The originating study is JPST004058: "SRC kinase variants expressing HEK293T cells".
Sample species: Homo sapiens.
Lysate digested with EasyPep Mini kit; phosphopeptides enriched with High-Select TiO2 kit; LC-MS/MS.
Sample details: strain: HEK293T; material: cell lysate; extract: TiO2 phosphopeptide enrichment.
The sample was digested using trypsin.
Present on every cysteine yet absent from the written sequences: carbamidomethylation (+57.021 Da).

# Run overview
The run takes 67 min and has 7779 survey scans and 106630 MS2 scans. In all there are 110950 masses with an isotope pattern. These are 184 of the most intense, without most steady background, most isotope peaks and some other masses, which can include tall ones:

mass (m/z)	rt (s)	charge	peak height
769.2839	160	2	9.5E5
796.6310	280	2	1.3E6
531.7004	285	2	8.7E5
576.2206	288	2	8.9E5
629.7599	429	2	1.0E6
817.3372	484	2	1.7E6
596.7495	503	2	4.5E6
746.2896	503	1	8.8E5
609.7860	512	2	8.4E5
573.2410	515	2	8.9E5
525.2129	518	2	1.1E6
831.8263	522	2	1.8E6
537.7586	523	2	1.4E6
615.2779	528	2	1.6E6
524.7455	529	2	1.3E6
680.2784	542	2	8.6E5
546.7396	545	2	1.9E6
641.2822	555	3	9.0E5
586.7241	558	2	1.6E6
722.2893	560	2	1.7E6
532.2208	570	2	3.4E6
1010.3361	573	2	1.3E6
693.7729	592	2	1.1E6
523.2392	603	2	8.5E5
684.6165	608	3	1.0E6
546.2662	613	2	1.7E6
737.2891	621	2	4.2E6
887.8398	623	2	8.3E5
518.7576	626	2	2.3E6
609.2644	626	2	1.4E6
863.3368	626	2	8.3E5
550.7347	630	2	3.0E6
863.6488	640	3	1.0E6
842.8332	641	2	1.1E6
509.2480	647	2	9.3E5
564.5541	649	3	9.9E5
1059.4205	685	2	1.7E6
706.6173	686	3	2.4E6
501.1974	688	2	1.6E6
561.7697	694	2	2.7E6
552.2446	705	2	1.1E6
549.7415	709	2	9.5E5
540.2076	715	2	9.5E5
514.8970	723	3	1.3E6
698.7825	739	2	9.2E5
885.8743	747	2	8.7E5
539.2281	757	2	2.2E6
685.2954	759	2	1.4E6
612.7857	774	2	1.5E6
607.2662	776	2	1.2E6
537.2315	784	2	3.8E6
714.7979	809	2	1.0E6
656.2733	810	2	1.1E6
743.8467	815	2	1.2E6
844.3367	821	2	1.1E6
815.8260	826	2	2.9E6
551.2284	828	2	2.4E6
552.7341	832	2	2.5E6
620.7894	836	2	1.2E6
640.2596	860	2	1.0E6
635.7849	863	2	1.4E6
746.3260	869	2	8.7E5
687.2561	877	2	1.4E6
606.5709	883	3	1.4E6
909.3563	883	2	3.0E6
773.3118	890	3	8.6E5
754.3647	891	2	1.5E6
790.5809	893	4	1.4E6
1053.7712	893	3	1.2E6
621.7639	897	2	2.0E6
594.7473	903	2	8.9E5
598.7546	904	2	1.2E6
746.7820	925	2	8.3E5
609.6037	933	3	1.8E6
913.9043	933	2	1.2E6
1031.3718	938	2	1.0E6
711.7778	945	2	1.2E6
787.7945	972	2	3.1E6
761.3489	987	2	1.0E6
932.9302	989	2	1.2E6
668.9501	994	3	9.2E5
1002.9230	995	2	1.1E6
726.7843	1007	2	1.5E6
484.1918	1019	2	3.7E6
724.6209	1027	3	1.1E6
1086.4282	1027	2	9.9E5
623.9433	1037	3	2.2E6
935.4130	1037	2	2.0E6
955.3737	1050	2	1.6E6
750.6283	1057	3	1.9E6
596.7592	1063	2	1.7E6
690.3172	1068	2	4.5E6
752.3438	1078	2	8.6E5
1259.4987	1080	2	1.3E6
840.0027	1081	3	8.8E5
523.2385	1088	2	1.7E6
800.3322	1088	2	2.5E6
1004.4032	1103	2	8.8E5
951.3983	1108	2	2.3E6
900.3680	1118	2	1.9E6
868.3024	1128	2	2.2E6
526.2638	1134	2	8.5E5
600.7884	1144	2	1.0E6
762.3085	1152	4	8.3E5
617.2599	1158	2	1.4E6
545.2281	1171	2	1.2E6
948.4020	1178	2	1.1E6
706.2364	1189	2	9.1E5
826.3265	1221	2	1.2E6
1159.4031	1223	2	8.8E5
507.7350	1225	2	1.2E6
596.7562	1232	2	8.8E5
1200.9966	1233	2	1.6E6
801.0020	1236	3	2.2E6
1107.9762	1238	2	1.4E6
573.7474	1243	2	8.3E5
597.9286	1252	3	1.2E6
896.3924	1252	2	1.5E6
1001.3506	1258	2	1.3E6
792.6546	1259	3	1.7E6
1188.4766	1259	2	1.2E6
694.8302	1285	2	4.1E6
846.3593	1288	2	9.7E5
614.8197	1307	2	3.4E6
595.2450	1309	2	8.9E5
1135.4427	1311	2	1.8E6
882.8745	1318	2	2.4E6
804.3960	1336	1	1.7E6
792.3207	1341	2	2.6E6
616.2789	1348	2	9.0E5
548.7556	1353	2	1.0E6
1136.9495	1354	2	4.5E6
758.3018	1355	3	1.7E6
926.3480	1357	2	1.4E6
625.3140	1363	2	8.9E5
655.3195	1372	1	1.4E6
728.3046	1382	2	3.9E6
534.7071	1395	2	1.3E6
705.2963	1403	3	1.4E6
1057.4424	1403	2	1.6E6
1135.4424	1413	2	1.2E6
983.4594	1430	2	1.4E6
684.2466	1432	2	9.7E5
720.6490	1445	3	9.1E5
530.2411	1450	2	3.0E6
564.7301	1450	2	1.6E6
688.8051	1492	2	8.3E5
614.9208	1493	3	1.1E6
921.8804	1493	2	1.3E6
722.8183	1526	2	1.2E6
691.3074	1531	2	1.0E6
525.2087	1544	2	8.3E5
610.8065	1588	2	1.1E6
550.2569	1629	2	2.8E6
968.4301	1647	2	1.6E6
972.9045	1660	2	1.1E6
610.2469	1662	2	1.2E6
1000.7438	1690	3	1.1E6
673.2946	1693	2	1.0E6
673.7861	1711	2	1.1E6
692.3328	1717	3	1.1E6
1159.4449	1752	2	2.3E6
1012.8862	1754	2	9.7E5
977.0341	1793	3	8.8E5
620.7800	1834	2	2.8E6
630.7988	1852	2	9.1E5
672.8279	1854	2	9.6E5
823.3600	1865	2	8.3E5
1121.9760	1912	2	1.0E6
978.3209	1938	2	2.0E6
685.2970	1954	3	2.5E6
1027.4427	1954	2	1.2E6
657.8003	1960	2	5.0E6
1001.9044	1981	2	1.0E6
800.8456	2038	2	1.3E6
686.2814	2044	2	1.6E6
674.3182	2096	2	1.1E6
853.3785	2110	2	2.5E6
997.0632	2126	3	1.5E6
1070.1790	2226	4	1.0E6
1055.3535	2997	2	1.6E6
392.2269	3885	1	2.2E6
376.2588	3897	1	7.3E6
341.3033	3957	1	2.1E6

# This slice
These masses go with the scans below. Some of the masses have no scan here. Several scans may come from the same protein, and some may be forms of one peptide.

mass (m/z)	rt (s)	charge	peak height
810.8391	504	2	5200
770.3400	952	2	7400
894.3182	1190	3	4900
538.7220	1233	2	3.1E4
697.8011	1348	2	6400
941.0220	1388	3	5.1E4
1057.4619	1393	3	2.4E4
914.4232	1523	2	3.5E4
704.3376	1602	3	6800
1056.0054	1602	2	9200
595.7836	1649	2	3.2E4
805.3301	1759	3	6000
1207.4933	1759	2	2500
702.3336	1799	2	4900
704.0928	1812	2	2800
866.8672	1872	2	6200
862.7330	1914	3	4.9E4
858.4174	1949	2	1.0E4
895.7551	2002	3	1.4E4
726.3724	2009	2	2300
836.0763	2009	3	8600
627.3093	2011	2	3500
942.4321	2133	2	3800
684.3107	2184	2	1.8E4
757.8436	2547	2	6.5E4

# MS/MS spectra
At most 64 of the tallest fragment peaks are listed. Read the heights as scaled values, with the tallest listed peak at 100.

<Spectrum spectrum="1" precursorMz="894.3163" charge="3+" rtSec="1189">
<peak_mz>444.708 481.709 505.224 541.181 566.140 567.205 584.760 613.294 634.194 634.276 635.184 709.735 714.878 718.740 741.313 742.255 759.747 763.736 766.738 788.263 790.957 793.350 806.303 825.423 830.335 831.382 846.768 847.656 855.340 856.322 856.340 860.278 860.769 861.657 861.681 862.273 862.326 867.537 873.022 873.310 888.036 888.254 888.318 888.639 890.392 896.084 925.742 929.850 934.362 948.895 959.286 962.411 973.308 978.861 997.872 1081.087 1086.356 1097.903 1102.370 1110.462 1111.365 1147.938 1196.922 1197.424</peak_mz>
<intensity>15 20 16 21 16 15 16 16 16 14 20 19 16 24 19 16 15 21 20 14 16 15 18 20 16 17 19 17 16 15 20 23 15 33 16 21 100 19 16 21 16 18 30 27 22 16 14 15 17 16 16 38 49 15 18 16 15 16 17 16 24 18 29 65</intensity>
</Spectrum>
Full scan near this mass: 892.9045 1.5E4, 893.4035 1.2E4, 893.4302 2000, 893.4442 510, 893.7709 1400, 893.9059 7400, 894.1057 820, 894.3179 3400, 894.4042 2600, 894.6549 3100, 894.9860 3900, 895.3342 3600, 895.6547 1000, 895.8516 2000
Match: CQTAEADS[+79.9663]ES[+79.9663]DHEVPEPESEM[+15.9949]K (confidence 30%) / CQT[+79.9663]AEADS[+79.9663]ESDHEVPEPESEM[+15.9949]K (confidence 15%) / CQT[+79.9663]AEADSES[+79.9663]DHEVPEPESEM[+15.9949]K (confidence 15%)
Protein: Condensin complex subunit 3 (NCAPG, Q9BPX3), if the peptide is right
Fragment ions (top candidate): 1197.424 (y20^2 M+1) | 973.308 (b16^2) | 962.411 (y8) | 861.657 (prec-H3PO4^3) | 888.318 (prec-H2O^3) | 1196.922 (y20^2) | 888.639 (prec-NH3^3) | 481.709 (y8^2) | 1147.938 (y20-H3PO4^2) | 1102.370 (y18-NH3^2) | 1086.356 (b18^2)

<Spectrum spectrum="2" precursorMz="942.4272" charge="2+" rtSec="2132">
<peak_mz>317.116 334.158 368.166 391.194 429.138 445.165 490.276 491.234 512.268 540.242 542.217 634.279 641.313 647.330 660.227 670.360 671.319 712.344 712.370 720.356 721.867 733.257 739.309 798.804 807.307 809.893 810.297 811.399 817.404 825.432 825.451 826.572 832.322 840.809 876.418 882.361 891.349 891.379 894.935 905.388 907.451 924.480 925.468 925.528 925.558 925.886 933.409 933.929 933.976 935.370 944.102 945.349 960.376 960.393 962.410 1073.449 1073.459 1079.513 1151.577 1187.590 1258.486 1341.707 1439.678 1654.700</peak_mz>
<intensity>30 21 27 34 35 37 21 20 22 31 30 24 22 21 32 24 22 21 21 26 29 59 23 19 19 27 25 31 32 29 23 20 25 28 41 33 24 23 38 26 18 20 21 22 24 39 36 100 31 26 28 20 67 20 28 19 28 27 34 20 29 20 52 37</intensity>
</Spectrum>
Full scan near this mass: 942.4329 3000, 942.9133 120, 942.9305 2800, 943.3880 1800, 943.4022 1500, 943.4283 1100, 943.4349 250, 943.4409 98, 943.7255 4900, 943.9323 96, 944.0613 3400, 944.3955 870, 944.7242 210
Match: SDNQPGVLIQVY[+79.9663]EGER (confidence 60%)
Protein: Heat shock 70 kDa protein 1A (HSPA1A, P0DMV8) (or a close relative), if the peptide is right
Fragment ions: 933.929 (prec-NH3^2) | 960.376 (y7) | 733.257 (y5) | 1439.678 (y12) | 445.165 (b4) | 933.409 (prec-H2O^2) | 811.399 (b8) | 542.217 (b5) | 1073.459 (y8) | 720.356 (y12^2) | 832.322 (y6) | 924.480 (b9) | 907.451 (b9-NH3)

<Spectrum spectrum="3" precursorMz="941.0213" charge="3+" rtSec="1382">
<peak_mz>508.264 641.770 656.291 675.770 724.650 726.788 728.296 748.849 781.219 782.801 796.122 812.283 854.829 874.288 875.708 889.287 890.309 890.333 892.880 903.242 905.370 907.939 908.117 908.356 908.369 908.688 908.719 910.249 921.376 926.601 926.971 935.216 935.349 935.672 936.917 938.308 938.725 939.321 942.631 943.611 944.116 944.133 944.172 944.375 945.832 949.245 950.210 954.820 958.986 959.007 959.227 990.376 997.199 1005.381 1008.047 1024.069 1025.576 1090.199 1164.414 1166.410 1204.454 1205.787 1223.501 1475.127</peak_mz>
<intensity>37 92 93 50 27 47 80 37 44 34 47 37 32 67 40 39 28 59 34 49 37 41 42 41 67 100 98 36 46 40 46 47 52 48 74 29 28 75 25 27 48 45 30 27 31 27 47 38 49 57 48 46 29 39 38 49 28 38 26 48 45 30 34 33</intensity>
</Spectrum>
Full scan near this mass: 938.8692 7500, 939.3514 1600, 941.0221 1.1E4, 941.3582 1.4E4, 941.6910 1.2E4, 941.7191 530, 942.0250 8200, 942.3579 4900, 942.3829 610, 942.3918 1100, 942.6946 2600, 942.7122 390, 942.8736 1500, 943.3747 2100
Match: RCQTAEADS[+79.9663]ES[+79.9663]DHEVPEPESEMK (confidence 40%) / RCQT[+79.9663]AEADS[+79.9663]ESDHEVPEPESEMK (confidence 15%) / RCQT[+79.9663]AEADSES[+79.9663]DHEVPEPESEMK (confidence 5%)
Protein: Condensin complex subunit 3 (NCAPG, Q9BPX3), if the peptide is right
Fragment ions (top candidate): 908.688 (prec-H3PO4^3 M+1) | 656.291 (y11^2) | 935.349 (prec-NH3^3) | 908.356 (prec-H3PO4^3) | 938.308 (b15^2) | 1164.414 (b19^2)

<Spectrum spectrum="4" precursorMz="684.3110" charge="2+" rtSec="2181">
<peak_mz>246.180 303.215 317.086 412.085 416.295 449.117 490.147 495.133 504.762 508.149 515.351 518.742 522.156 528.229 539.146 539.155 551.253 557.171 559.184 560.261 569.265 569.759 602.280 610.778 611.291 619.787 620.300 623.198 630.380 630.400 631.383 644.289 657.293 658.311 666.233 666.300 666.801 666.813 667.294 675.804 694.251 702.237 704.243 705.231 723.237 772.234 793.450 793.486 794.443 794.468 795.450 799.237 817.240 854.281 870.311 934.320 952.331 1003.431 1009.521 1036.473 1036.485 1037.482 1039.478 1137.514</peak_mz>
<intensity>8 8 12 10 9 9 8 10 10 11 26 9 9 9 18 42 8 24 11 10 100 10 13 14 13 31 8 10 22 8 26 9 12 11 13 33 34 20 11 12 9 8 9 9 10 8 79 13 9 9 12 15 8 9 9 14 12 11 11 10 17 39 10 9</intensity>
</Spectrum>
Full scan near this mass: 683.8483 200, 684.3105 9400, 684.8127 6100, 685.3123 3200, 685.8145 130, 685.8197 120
Match: ETTY[+79.9663]YDVLGVK (confidence 99%)
Protein: DnaJ homolog subfamily A member 1 (DNAJA1, P31689)
Fragment ions: 569.265 (y9^2) | 793.450 (y7) | 619.787 (y10^2) | 515.351 (y5) | 557.171 (b4-H2O) | 630.380 (y6) | 610.778 (y10-H2O^2) | 934.320 (b7-H2O) | 675.804 (prec-NH3^2) | 952.331 (b7) | 508.149 (int. TY[+79.9663]Y) | 560.261 (y9-H2O^2) | 1036.473 (y8) | 1137.514 (y9) | 518.742 (y8^2) | 416.295 (y4) | 246.180 (y2)

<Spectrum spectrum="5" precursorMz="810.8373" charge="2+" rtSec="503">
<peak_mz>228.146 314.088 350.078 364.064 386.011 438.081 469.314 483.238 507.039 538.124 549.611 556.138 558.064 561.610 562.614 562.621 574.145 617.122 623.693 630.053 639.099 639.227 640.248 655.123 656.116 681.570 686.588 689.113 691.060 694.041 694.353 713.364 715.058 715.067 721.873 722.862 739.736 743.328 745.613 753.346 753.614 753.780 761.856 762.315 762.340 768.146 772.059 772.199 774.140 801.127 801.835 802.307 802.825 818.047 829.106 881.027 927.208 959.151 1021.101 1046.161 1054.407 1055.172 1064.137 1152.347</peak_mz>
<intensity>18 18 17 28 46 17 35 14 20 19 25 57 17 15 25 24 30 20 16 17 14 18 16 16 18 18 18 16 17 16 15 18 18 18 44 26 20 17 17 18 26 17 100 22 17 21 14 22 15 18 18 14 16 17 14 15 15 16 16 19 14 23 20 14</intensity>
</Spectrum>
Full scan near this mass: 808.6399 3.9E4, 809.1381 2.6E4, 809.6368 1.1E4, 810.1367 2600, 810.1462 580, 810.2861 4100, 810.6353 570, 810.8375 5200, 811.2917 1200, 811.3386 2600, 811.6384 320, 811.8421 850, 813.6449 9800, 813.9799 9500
Match: RASEDTTS[+79.9663]GS[+79.9663]PPKK (confidence 15%) / RASEDT[+79.9663]TSGS[+79.9663]PPKK (confidence 10%) / RASEDTT[+79.9663]SGS[+79.9663]PPKK (confidence 10%) / RASEDT[+79.9663]TS[+79.9663]GSPPKK (confidence 5%)
Protein: Apoptosis inhibitor 5 (API5, Q9BZZ5), if the peptide is right
Fragment ions (top candidate): 761.856 (prec-H3PO4^2) | 469.314 (y4) | 228.146 (b2) | 801.835 (prec-H2O^2) | 743.328 (b7-H2O) | 762.340 (y7-H3PO4) | 1152.347 (b10)

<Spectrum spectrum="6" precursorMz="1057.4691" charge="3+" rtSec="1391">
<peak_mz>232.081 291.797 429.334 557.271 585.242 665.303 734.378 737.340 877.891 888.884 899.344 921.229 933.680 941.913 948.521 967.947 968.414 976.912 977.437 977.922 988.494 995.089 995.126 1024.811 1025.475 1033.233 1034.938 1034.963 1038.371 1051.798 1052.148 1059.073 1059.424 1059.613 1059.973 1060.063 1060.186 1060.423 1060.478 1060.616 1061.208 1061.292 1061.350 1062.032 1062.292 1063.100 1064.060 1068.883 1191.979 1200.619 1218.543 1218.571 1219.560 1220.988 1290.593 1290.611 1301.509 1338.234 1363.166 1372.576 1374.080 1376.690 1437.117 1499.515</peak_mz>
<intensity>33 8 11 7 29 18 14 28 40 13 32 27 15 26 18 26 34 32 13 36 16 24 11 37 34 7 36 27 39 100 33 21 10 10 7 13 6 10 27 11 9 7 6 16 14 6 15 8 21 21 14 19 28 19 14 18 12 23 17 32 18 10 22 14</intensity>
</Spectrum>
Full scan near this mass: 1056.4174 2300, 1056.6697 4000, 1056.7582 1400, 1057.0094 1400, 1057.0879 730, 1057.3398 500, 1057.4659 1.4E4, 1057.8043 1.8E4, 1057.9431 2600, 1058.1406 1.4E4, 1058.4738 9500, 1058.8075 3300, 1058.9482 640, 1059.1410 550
Match: AVGAQAS[+79.9663]VGSRSEGEGEAASADDGSLNTSGAGPK (confidence 40%) / AVGAQASVGS[+79.9663]RSEGEGEAASADDGSLNTSGAGPK (confidence 5%) / AVGAQASVGSRSEGEGEAAS[+79.9663]ADDGSLNTSGAGPK (confidence 5%) / AVGAQASVGSRS[+79.9663]EGEGEAASADDGSLNTSGAGPK (confidence 5%)
Protein: BRISC and BRCA1-A complex member 1 (BABAM1, Q9NWV8), if the peptide is right
Fragment ions (top candidate): 1051.798 (prec-NH3^3) | 1024.811 (prec-H3PO4^3) | 968.414 (b21-NH3^2) | 1372.576 (y29^2) | 976.912 (b21^2) | 1218.571 (y13) | 988.494 (y11) | 888.884 (b19-H2O^2)

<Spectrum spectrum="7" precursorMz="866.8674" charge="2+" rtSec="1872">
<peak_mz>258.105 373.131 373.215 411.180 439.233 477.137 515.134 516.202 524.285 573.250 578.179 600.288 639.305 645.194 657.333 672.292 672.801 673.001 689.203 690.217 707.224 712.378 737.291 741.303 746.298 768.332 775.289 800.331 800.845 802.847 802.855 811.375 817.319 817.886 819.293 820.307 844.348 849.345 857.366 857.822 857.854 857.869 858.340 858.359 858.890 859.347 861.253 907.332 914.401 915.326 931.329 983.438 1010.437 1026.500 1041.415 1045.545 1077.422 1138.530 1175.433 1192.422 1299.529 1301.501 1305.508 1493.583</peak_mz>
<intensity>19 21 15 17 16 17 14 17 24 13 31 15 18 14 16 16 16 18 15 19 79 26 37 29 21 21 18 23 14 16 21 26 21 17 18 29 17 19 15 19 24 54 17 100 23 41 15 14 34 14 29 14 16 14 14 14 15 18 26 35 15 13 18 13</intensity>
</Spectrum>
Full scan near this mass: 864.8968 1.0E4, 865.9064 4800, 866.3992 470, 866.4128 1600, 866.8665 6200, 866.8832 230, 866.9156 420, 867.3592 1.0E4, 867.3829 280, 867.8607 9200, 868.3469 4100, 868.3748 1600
Match: QIGEIDEQIECY[+79.9663]R (confidence 99%)
Protein: Zinc finger protein 830 (ZNF830, Q96NB3)
Fragment ions: 858.359 (prec-NH3^2) | 707.224 (y4) | 737.291 (y11-H2O^2) | 1192.422 (y8) | 578.179 (y3) | 931.329 (y6-NH3) | 820.307 (y5) | 857.854 (prec-H2O^2) | 768.332 (b7-NH3) | 746.298 (y11^2) | 639.305 (b6-NH3) | 1305.508 (y9) | 1138.530 (b10-NH3) | 411.180 (b4-NH3) | 817.886 (prec-H3PO4^2) | 802.847 (y12^2) | 1077.422 (y7) | 689.203 (y4-H2O) | 1026.500 (b9)

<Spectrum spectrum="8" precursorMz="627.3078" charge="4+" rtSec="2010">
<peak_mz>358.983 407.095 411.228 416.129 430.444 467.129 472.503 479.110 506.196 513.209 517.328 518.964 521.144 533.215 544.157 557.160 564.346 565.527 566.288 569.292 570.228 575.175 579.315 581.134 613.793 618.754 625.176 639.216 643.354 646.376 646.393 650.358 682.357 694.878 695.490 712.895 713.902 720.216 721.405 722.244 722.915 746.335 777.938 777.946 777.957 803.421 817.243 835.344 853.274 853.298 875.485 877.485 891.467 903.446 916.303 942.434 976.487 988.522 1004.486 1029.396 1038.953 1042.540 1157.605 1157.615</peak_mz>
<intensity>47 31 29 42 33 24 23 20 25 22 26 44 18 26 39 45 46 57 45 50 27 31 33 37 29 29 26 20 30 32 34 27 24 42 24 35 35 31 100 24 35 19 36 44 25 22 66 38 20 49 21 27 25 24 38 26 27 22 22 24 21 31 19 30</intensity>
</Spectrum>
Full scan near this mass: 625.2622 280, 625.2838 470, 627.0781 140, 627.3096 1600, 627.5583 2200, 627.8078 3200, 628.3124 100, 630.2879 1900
Match: ETTY[+79.9663]YDVLGVKPNATQEELKK (confidence 85%)
Protein: DnaJ homolog subfamily A member 1 (DNAJA1, P31689)
Fragment ions: 721.405 (y13^2) | 557.160 (b4-H2O) | 518.964 (y14^3) | 777.946 (y14^2) | 712.895 (y13-NH3^2) | 579.315 (y10^2) | 646.376 (y5) | 575.175 (b4) | 1042.540 (y9-H2O) | 643.354 (y11^2) | 1157.615 (y10) | 517.328 (y4) | 875.485 (y7) | 853.274 (b6)

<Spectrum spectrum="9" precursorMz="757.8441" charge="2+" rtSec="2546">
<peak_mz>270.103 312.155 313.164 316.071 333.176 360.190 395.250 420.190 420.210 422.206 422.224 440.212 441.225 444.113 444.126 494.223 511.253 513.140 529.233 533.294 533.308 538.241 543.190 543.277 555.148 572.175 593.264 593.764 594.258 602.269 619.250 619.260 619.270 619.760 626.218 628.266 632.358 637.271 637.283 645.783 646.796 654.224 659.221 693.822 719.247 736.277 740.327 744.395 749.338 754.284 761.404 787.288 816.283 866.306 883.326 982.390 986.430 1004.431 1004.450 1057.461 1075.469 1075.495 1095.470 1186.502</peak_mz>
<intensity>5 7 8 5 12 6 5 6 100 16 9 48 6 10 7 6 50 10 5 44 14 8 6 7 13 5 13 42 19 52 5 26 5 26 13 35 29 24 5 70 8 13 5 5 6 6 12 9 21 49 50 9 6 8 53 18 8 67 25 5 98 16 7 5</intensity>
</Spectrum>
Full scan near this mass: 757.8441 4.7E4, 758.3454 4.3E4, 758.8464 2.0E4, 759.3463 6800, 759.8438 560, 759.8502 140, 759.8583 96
Match: [-17.0265]-QISQAY[+79.9663]EVLSDAK (confidence 99%)
Protein: DnaJ homolog subfamily A member 1 (DNAJA1, P31689)
Fragment ions: 420.210 (y4) | 1075.469 (y9) | 645.783 (y11^2) | 1004.431 (y8) | 883.326 (b7) | 602.269 (y10^2) | 511.253 (b5) | 761.404 (y7) | 754.284 (b6) | 440.212 (b4) | 533.294 (y5) | 593.764 (y10-NH3^2) | 632.358 (y6) | 637.271 (y11-NH3^2) | 749.338 (prec-NH3^2) | 982.390 (b8) | 422.206 (b4-H2O) | 593.264 (y10-H2O^2) | 333.176 (y3) | 444.113 (int. AY[+79.9663]E) | 538.241 (y9^2) | 986.430 (y8-H2O) | 866.306 (b7-NH3) | 312.155 (b3) | 1095.470 (b9) | 736.277 (b6-H2O) | 494.223 (b5-NH3) | 693.822 (y12-NH3^2) | 572.175 (int. QAY[+79.9663]E) | 529.233 (y9-H2O^2) | 1057.461 (y9-H2O) | 1186.502 (y10-NH3)

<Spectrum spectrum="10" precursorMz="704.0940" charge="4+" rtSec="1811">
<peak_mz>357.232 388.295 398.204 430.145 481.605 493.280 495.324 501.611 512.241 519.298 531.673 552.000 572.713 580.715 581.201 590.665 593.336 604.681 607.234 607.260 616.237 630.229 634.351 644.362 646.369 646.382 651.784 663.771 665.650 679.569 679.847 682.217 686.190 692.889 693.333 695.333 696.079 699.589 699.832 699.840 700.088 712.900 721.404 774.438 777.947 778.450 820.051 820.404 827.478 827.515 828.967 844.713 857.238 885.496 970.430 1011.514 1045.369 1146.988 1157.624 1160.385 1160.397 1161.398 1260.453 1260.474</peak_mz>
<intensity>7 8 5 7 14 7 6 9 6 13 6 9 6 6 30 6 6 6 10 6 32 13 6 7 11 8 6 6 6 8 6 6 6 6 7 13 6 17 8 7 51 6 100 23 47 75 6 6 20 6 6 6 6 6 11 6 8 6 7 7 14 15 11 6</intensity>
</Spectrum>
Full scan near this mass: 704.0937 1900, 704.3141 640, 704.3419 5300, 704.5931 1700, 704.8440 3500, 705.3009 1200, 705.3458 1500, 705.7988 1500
Against scan 8, this peptide measures about 307.14 Da heavier. Recurring here: that scan's y5, y10, y13^2 and y14^2. Shifted by that mass: that scan's b6 to 1160.397 (b8 here).
Match: VKETTY[+79.9663]Y[+79.9663]DVLGVKPNATQEELKK (confidence 75%) / VKET[+79.9663]TY[+79.9663]YDVLGVKPNATQEELKK (confidence 5%)
Protein: DnaJ homolog subfamily A member 1 (DNAJA1, P31689), if the peptide is right
Fragment ions (top candidate): 721.404 (y13^2) | 778.450 (y14^2 M+1) | 777.947 (y14^2) | 774.438 (y6) | 827.478 (y15^2) | 699.589 (prec-H2O^4) | 1161.398 (b8 M+1) | 1160.397 (b8) | 630.229 (b9^2) | 552.000 (y15^3) | 646.382 (y5) | 388.295 (y3) | 1045.369 (b7) | 699.832 (prec-NH3^4) | 1157.624 (y10) | 699.840 (prec-H2O^4 M+1) | 692.889 (y12^2) | 712.900 (y13-NH3^2) | 634.351 (y11-H2O^2)

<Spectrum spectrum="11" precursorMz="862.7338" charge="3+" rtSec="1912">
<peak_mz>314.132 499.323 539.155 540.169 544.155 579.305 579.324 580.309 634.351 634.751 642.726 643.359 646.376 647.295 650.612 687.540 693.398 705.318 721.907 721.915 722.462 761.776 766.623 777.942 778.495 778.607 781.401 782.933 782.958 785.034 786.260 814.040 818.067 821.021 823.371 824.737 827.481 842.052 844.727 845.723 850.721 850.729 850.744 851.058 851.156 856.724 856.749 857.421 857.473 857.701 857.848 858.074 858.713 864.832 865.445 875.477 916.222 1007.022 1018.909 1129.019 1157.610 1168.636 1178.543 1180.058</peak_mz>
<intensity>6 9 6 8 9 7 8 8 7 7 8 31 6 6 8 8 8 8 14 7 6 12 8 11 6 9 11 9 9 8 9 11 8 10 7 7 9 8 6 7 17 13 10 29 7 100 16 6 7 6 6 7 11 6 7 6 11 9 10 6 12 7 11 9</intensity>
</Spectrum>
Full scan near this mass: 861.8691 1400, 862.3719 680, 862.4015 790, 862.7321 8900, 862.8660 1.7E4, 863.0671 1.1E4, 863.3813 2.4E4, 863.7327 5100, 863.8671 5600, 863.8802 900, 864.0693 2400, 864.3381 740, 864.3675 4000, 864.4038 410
Compared with scan 8, this peptide measures about 79.98 Da heavier. Recurring here: that scan's y5, y7, y10, y10^2, y11^2 and y14^2.
Match: ETTY[+79.9663]Y[+79.9663]DVLGVKPNATQEELKK (confidence 70%) / ETT[+79.9663]YY[+79.9663]DVLGVKPNATQEELKK (confidence 5%) / ETT[+79.9663]Y[+79.9663]YDVLGVKPNATQEELKK (confidence 5%)
Protein: DnaJ homolog subfamily A member 1 (DNAJA1, P31689)
Fragment ions (top candidate): 856.724 (prec-H2O^3) | 643.359 (y11^2) | 1157.610 (y10) | 1178.543 (y19^2) | 777.942 (y14^2) | 499.323 (y4-H2O) | 827.481 (y15^2) | 579.305 (y10^2) | 634.351 (y11-H2O^2) | 857.473 (y7-H2O) | 314.132 (b3-H2O) | 646.376 (y5) | 875.477 (y7)

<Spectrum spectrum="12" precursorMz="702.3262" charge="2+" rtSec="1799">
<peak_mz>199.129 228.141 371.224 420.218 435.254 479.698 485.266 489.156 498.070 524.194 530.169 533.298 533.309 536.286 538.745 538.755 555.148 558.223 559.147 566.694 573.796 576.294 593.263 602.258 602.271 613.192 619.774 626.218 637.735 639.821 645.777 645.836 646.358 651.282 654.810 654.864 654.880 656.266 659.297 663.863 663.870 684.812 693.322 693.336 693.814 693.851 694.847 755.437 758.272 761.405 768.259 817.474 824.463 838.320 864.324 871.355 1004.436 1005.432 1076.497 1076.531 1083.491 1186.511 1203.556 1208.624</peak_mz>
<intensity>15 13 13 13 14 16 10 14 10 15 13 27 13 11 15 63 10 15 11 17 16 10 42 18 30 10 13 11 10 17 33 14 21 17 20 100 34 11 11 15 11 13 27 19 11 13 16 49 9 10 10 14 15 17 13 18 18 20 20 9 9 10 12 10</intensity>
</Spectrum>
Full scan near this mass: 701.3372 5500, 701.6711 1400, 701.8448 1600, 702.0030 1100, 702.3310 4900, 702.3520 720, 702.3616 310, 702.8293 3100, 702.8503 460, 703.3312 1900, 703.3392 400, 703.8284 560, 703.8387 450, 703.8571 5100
Compared with scan 9, this peptide measures about 111.04 Da lighter. The peaks in common include that scan's y5, y7, y8, y10^2 and y11^2. Shifted by that mass: that scan's b8 to 871.355 (b7 here).
Match: ISQAY[+79.9663]EVLSDAK (confidence 99%)
Protein: DnaJ homolog subfamily A member 1 (DNAJA1, P31689)
Fragment ions: 593.263 (y10-H2O^2) | 645.777 (y11^2) | 602.271 (y10^2) | 533.298 (y5) | 693.322 (prec-H2O^2) | 1005.432 (y8 M+1) | 871.355 (b7) | 1004.436 (y8) | 530.169 (int. SQAY[+79.9663]) | 693.814 (prec-NH3^2) | 626.218 (b5-NH3) | 761.405 (y7) | 1186.511 (b10)

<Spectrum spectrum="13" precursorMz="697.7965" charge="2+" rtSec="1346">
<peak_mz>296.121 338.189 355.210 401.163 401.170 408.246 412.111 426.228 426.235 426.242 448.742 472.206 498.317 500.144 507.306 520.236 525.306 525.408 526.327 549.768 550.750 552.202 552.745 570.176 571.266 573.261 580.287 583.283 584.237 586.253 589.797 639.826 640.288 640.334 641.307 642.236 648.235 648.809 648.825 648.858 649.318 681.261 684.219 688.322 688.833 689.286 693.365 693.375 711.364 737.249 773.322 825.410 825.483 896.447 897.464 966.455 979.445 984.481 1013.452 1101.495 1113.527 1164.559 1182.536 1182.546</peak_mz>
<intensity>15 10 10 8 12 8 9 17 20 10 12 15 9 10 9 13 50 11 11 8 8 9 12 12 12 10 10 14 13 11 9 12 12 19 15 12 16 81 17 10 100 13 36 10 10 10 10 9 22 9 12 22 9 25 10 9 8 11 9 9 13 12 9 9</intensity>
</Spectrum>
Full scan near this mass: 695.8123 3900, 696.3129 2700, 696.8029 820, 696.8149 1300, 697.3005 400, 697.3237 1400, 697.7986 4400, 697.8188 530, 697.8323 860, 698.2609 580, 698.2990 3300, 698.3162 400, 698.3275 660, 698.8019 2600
Match: PVSAAVDANASES[+79.9663]P (confidence 95%)
Protein: Golgi reassembly-stacking protein 2 (GORASP2, Q9H8Y8)
Fragment ions: 648.809 (prec-H3PO4^2) | 525.306 (b6) | 684.219 (y6) | 896.447 (b10) | 825.410 (b9) | 711.364 (b8) | 426.235 (b5) | 640.334 (b7) | 472.206 (y5-H3PO4) | 570.176 (y5) | 401.170 (y4-H3PO4) | 586.253 (y6-H3PO4) | 689.286 (prec-NH3^2) | 693.365 (b8-H2O) | 737.249 (y7-H2O) | 412.111 (y3) | 966.455 (b11-NH3) | 1013.452 (y11-H3PO4)

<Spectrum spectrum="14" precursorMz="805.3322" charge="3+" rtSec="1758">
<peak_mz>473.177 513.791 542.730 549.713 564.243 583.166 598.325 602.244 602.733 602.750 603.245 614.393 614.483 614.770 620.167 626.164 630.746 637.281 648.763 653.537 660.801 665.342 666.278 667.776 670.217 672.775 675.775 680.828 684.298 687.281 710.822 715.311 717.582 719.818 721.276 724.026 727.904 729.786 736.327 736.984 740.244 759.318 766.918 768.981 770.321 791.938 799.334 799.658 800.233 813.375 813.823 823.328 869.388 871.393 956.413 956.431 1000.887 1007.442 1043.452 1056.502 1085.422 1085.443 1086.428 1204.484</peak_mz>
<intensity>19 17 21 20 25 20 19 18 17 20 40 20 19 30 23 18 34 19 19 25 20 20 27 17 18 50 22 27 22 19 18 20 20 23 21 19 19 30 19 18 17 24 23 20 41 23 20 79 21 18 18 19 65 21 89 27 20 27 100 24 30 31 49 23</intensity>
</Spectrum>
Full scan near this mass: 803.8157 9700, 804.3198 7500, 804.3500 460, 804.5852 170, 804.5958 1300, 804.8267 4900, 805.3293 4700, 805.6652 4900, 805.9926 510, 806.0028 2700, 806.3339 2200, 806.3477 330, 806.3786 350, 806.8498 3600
Match: LMGIKS[+79.9663]EDEAGCSSVDEESYK (confidence 90%)
Protein: Arginine/serine-rich coiled-coil protein 2 (RSRC2, Q7L4I2)
Fragment ions: 1043.452 (y9) | 956.413 (y8) | 799.658 (prec-NH3^3) | 869.388 (y7) | 770.321 (y6) | 1085.443 (b20-H3PO4^2) | 729.786 (b13^2) | 1085.422 (y19^2) | 666.278 (y12^2) | 1056.502 (b10-H3PO4) | 721.276 (b13-NH3^2) | 799.334 (prec-H2O^3) | 602.750 (y10^2 M+1) | 1000.887 (b18-NH3^2) | 637.281 (y5-H2O) | 813.823 (b15-H2O^2) | 602.244 (y10^2)

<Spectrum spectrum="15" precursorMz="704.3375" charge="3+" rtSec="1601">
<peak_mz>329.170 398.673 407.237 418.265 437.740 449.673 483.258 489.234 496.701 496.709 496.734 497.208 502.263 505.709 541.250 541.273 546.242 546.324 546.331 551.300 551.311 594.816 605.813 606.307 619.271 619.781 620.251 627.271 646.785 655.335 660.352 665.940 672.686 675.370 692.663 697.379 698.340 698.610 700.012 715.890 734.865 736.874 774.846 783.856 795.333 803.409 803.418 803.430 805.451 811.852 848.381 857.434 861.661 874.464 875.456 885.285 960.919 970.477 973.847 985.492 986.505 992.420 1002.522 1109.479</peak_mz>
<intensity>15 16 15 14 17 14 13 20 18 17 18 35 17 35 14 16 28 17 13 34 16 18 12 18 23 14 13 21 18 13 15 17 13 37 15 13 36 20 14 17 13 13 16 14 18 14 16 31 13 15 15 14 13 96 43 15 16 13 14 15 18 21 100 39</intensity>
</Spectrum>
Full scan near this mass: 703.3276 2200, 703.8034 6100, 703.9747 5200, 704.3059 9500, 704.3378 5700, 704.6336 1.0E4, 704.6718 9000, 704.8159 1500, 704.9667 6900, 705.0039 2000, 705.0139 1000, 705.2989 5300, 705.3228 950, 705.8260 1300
Match: KQS[+79.9663]EELQSVQAQEGALGTK (confidence 90%) / KQSEELQS[+79.9663]VQAQEGALGTK (confidence 10%)
Protein: Centromere protein O (CENPO, Q9BU64)
Fragment ions (top candidate): 1002.522 (y10) | 874.464 (y9) | 1109.479 (b9) | 675.370 (y7) | 698.340 (prec-H2O^3) | 497.208 (b8-NH3^2) | 505.709 (b8^2) | 551.300 (y11^2) | 803.430 (y8) | 546.242 (b9-H2O^2) | 619.271 (b10^2) | 992.420 (b8-H2O) | 594.816 (y12^2) | 795.333 (b6) | 437.740 (y9^2) | 546.324 (y6) | 496.709 (b8-H2O^2) | 774.846 (b13-NH3^2) | 985.492 (y10-NH3) | 811.852 (b14^2) | 418.265 (y4) | 857.434 (y9-NH3) | 605.813 (b11-H3PO4^2)

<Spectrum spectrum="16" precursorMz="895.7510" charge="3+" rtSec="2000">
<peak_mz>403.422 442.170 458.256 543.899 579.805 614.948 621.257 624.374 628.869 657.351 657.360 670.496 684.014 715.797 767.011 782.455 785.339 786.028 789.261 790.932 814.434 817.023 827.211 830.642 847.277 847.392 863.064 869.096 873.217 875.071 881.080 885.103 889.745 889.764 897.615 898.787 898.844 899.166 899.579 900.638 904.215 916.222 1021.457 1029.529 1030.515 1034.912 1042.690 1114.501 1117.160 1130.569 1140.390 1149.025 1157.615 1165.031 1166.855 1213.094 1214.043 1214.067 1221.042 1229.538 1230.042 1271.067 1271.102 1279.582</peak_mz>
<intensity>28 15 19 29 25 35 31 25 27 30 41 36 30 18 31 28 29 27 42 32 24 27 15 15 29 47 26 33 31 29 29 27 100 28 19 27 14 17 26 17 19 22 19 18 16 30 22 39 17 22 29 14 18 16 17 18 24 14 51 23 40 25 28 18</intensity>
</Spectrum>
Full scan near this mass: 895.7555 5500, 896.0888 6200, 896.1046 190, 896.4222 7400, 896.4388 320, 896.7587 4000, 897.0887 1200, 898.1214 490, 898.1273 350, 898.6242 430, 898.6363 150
Match: VKETTY[+79.9663]Y[+79.9663]DVLGVKPNATQEELK (confidence 90%)
Protein: DnaJ homolog subfamily A member 1 (DNAJA1, P31689)
Fragment ions: 889.745 (prec-H2O^3) | 1221.042 (y20-NH3^2) | 657.360 (y12^2) | 1230.042 (y20^2 M+1) | 1114.501 (y18^2) | 1229.538 (y20^2) | 458.256 (b4) | 1157.615 (y10) | 1029.529 (y9) | 1165.031 (y19^2) | 1149.025 (b19^2)

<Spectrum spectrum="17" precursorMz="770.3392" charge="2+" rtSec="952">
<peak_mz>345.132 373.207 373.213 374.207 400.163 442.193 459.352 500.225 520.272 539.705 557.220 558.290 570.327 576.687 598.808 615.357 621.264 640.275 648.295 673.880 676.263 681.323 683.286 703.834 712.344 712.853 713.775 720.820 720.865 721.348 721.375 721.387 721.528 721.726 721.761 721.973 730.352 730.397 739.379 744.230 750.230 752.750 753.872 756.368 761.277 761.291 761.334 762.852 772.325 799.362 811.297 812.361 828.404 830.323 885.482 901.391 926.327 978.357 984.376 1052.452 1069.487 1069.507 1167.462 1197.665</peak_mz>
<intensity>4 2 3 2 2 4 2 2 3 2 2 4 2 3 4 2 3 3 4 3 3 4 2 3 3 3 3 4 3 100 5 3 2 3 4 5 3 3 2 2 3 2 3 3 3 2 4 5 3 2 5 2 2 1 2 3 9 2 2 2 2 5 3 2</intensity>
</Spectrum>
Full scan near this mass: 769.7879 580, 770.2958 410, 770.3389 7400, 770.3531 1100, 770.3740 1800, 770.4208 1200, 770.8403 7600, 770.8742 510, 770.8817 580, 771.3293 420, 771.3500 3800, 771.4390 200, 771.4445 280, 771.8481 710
Match: AAS[+79.9663]DTERDGLAPEK (confidence 90%)
Protein: Arginine/serine-rich coiled-coil protein 2 (RSRC2, Q7L4I2)
Fragment ions: 721.348 (prec-H3PO4^2) | 926.327 (b8) | 811.297 (b7) | 558.290 (y10^2) | 648.295 (b13-H3PO4^2) | 761.334 (prec-H2O^2) | 1167.462 (b11) | 712.344 (y7-NH3) | 539.705 (b10-H2O^2) | 1069.487 (b11-H3PO4) | 885.482 (y8) | 373.207 (y3) | 557.220 (b6-H3PO4)

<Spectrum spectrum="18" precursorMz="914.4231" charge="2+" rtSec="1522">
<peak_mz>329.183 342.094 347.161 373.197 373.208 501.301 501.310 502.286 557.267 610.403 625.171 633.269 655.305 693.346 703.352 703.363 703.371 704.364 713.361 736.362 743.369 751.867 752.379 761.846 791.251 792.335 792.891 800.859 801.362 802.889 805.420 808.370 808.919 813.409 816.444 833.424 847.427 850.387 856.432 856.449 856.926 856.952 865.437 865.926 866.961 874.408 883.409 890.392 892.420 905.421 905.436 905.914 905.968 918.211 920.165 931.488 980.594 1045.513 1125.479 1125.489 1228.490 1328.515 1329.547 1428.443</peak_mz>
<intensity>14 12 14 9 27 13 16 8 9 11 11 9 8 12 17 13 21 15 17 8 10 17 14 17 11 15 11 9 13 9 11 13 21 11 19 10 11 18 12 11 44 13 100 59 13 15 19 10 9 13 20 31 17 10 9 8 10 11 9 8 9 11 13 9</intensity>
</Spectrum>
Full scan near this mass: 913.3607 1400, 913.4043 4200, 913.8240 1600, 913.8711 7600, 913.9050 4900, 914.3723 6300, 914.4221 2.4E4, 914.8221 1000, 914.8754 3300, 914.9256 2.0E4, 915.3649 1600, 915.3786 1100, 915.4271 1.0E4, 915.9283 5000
Match: NLTSSS[+79.9663]LNDISDKPEK (confidence 35%) / NLTSS[+79.9663]SLNDISDKPEK (confidence 30%) / NLTS[+79.9663]SSLNDISDKPEK (confidence 25%)
Protein: Electrogenic sodium bicarbonate cotransporter 1 (SLC4A4, Q9Y6R1)
Fragment ions (top candidate): 865.437 (prec-H3PO4^2) | 905.914 (prec-NH3^2) | 373.208 (y3) | 816.444 (y7) | 751.867 (y14-H3PO4^2) | 792.335 (y14-NH3^2) | 329.183 (b3) | 703.363 (y6) | 905.421 (prec-H2O^2) | 801.362 (y14^2 M+1) | 501.301 (y4) | 1045.513 (y9) | 800.859 (y14^2) | 1125.479 (b10)

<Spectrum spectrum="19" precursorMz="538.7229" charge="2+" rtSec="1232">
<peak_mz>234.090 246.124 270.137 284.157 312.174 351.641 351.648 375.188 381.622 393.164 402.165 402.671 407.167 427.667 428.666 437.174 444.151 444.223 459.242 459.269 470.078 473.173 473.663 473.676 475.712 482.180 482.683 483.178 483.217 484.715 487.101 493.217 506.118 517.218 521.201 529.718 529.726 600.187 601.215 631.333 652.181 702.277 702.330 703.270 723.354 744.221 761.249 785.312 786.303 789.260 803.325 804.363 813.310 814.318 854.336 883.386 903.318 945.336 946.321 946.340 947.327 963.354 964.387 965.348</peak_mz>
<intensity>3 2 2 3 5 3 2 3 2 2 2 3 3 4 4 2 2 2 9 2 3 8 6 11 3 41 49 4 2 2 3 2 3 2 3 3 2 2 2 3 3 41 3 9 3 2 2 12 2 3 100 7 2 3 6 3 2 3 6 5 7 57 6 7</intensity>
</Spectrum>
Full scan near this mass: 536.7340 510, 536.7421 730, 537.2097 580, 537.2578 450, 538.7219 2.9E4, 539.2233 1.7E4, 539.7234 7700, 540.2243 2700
Match: ICTY[+79.9663]FHR (confidence 99%)
Protein: Denticleless protein homolog (DTL, Q9NZJ0)
Fragment ions: 803.325 (y5) | 963.354 (y6) | 482.683 (y6^2 M+1) | 482.180 (y6^2) | 702.277 (y4) | 785.312 (y5-H2O) | 459.242 (y3) | 473.173 (y6-H2O^2) | 947.327 (y6-NH3 M+1) | 946.321 (y6-NH3) | 473.663 (y6-NH3^2) | 312.174 (y2) | 351.641 (y4^2) | 945.336 (y6-H2O) | 529.718 (prec-H2O^2) | 652.181 (int. CTY[+79.9663]F) | 786.303 (y5-NH3) | 402.165 (y5^2) | 393.164 (y5-H2O^2) | 246.124 (a2) | 600.187 (b4-H2O)

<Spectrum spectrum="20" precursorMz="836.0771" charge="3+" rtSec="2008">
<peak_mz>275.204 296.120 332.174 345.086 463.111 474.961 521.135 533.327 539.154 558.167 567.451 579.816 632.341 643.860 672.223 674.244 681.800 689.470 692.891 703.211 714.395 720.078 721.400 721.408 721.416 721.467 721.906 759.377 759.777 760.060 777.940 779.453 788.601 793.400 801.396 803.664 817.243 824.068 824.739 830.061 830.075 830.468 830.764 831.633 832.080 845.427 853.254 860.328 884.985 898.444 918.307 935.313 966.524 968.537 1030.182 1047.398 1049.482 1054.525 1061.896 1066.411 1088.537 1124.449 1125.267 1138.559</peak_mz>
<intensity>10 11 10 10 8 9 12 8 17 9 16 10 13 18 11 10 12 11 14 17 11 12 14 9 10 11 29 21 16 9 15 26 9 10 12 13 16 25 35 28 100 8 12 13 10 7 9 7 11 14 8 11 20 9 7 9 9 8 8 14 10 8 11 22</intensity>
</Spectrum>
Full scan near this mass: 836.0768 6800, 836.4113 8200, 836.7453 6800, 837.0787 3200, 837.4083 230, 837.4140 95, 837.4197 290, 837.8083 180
Match: ETTY[+79.9663]YDVLGVKPNATQEELKK (confidence 75%) / ETTYY[+79.9663]DVLGVKPNATQEELKK (confidence 10%)
Protein: DnaJ homolog subfamily A member 1 (DNAJA1, P31689)
Fragment ions (top candidate): 830.075 (prec-H2O^3) | 1138.559 (y19^2) | 759.377 (y19^3) | 966.524 (y17^2) | 777.940 (y14^2) | 721.400 (y13^2) | 692.891 (y12^2) | 884.985 (y16^2) | 275.204 (y2) | 1047.398 (b8-H2O) | 853.254 (b6)

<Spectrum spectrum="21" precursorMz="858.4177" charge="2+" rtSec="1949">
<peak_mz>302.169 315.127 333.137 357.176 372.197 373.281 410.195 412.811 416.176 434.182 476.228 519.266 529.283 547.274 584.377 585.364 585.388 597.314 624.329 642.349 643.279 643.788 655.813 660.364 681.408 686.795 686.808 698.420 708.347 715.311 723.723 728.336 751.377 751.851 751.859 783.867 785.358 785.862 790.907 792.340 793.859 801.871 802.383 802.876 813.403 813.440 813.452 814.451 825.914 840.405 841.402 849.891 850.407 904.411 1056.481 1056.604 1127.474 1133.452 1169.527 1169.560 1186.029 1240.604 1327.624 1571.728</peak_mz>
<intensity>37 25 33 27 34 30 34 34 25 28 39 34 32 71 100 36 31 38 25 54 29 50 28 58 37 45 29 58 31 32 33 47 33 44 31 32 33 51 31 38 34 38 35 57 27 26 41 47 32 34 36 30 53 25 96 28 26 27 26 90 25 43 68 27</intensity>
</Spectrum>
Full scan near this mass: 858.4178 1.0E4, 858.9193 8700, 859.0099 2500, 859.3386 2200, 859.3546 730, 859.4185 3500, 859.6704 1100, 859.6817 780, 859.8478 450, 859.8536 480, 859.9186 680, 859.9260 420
Match: ITSSSAIY[+79.9663]DNPNLIK (confidence 99%)
Protein: mRNA-decapping enzyme 1B (DCP1B, Q8IZD4)
Fragment ions: 584.377 (y5) | 1056.481 (y8) | 1169.560 (y9) | 547.274 (b6) | 1327.624 (y11) | 660.364 (b7) | 698.420 (y6) | 642.349 (b7-H2O) | 1240.604 (y10) | 813.452 (y7) | 476.228 (b5) | 801.871 (y14^2) | 302.169 (b3) | 373.281 (y3) | 849.891 (prec-NH3^2) | 655.813 (y11-NH3^2)

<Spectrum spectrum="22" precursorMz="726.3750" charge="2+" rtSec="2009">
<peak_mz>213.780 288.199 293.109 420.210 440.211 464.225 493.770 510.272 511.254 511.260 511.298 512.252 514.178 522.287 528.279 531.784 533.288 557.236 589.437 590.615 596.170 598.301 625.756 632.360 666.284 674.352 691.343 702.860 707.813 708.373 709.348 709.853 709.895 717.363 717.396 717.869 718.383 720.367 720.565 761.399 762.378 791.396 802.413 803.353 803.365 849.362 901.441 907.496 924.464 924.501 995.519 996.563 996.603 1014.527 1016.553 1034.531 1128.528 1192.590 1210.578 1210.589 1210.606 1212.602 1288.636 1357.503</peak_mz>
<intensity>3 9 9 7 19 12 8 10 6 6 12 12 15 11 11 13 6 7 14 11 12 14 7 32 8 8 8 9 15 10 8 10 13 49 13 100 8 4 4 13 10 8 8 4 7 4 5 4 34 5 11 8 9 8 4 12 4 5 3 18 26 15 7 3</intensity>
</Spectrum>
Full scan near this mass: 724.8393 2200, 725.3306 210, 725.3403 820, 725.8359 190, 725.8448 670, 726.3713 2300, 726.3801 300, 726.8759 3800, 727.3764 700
Against scan 9, this peptide measures about 62.94 Da lighter. Shared peaks include that scan's y4, y5, y6 and y7. Shifted by that mass: that scan's b6 to 691.343.
Match: QISQAYEVLSDAK (confidence 99%)
Protein: DnaJ homolog subfamily A member 1 (DNAJA1, P31689)
Fragment ions: 717.869 (prec-NH3^2) | 717.363 (prec-H2O^2) | 924.464 (y8) | 632.360 (y6) | 440.211 (b4-NH3) | 1210.589 (y11) | 761.399 (y7) | 995.519 (y9) | 528.279 (b5) | 510.272 (b5-H2O) | 691.343 (b6) | 1014.527 (b9-H2O) | 420.210 (y4) | 533.288 (y5) | 511.254 (b5-NH3) | 901.441 (b8-H2O) | 1192.590 (y11-H2O) | 803.353 (b7-NH3)

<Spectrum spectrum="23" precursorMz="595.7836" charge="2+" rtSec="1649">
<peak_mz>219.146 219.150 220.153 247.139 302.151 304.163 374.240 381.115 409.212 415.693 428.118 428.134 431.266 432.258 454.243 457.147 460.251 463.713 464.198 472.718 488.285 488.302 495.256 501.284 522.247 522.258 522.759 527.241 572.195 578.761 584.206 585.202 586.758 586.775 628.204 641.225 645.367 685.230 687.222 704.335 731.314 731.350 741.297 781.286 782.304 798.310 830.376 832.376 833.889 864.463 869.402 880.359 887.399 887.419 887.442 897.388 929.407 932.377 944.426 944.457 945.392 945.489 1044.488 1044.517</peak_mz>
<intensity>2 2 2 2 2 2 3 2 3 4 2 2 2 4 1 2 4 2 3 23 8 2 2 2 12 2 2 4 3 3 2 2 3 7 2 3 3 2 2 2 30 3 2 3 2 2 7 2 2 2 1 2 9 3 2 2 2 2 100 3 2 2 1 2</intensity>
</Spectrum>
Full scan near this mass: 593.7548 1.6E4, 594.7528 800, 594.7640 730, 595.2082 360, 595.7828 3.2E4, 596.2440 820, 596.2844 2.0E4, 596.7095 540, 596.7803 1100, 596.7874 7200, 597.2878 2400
Match: FVGGVY[+79.9663]GGNIK (confidence 99%)
Protein: Pre-mRNA-splicing factor 38A (PRPF38A, Q8NAV1)
Fragment ions: 944.426 (y9) | 731.314 (y6) | 472.718 (y9^2) | 522.247 (y10^2) | 887.399 (y8) | 488.285 (y5) | 830.376 (y7) | 586.775 (prec-H2O^2) | 460.251 (b5) | 415.693 (y7^2) | 432.258 (a5) | 374.240 (y3) | 464.198 (y9-NH3^2) | 247.139 (b2) | 304.163 (b3) | 431.266 (y4) | 219.150 (a2) | 457.147 (int. GGVY[+79.9663])

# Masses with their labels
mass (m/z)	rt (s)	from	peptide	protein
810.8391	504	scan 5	RASEDTTS[+79.9663]GS[+79.9663]PPKK (only a guess)	API5, if the peptide is right
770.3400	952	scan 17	AAS[+79.9663]DTERDGLAPEK	RSRC2
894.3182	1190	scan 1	CQTAEADS[+79.9663]ES[+79.9663]DHEVPEPESEM[+15.9949]K (only a guess)	NCAPG, if the peptide is right
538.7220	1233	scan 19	ICTY[+79.9663]FHR	DTL
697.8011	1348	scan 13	PVSAAVDANASES[+79.9663]P	GORASP2
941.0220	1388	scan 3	RCQTAEADS[+79.9663]ES[+79.9663]DHEVPEPESEMK (only a guess)	NCAPG, if the peptide is right
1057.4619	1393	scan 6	AVGAQAS[+79.9663]VGSRSEGEGEAASADDGSLNTSGAGPK (only a guess)	BABAM1, if the peptide is right
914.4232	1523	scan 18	NLTSSS[+79.9663]LNDISDKPEK (site uncertain)	SLC4A4
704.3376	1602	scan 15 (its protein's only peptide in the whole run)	KQS[+79.9663]EELQSVQAQEGALGTK (site uncertain)	CENPO (rests on one peptide)
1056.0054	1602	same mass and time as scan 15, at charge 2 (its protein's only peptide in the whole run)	KQS[+79.9663]EELQSVQAQEGALGTK (site uncertain)	CENPO (rests on one peptide)
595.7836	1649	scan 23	FVGGVY[+79.9663]GGNIK	PRPF38A
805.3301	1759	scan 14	LMGIKS[+79.9663]EDEAGCSSVDEESYK	RSRC2
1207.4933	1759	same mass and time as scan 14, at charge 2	LMGIKS[+79.9663]EDEAGCSSVDEESYK	RSRC2
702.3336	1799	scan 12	ISQAY[+79.9663]EVLSDAK	DNAJA1
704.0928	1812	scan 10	VKETTY[+79.9663]Y[+79.9663]DVLGVKPNATQEELKK (uncertain)	DNAJA1, if the peptide is right
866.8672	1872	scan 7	QIGEIDEQIECY[+79.9663]R	ZNF830
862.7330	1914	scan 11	ETTY[+79.9663]Y[+79.9663]DVLGVKPNATQEELKK (site uncertain)	DNAJA1
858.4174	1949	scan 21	ITSSSAIY[+79.9663]DNPNLIK	DCP1B
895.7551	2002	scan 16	VKETTY[+79.9663]Y[+79.9663]DVLGVKPNATQEELK	DNAJA1
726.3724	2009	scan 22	QISQAYEVLSDAK	DNAJA1
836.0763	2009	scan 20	ETTY[+79.9663]YDVLGVKPNATQEELKK (site uncertain)	DNAJA1
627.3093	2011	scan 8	ETTY[+79.9663]YDVLGVKPNATQEELKK	DNAJA1
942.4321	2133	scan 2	SDNQPGVLIQVY[+79.9663]EGER (uncertain)	HSPA1A (or a close relative), if the peptide is right
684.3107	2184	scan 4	ETTY[+79.9663]YDVLGVK	DNAJA1
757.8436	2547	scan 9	[-17.0265]-QISQAY[+79.9663]EVLSDAK	DNAJA1

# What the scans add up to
- Scans 4, 8, 9, 11, 12, 16, 20 and 22: 5 peptides of DnaJ homolog subfamily A member 1 (DNAJA1, P31689). These scans cover residues 2-24 and 47-59 of its 397 residues. Scan 10 may belong here too.
- Scans 14 and 17: 2 peptides of Arginine/serine-rich coiled-coil protein 2 (RSRC2, Q7L4I2). These scans cover residues 2-15 and 371-391 of its 434 residues.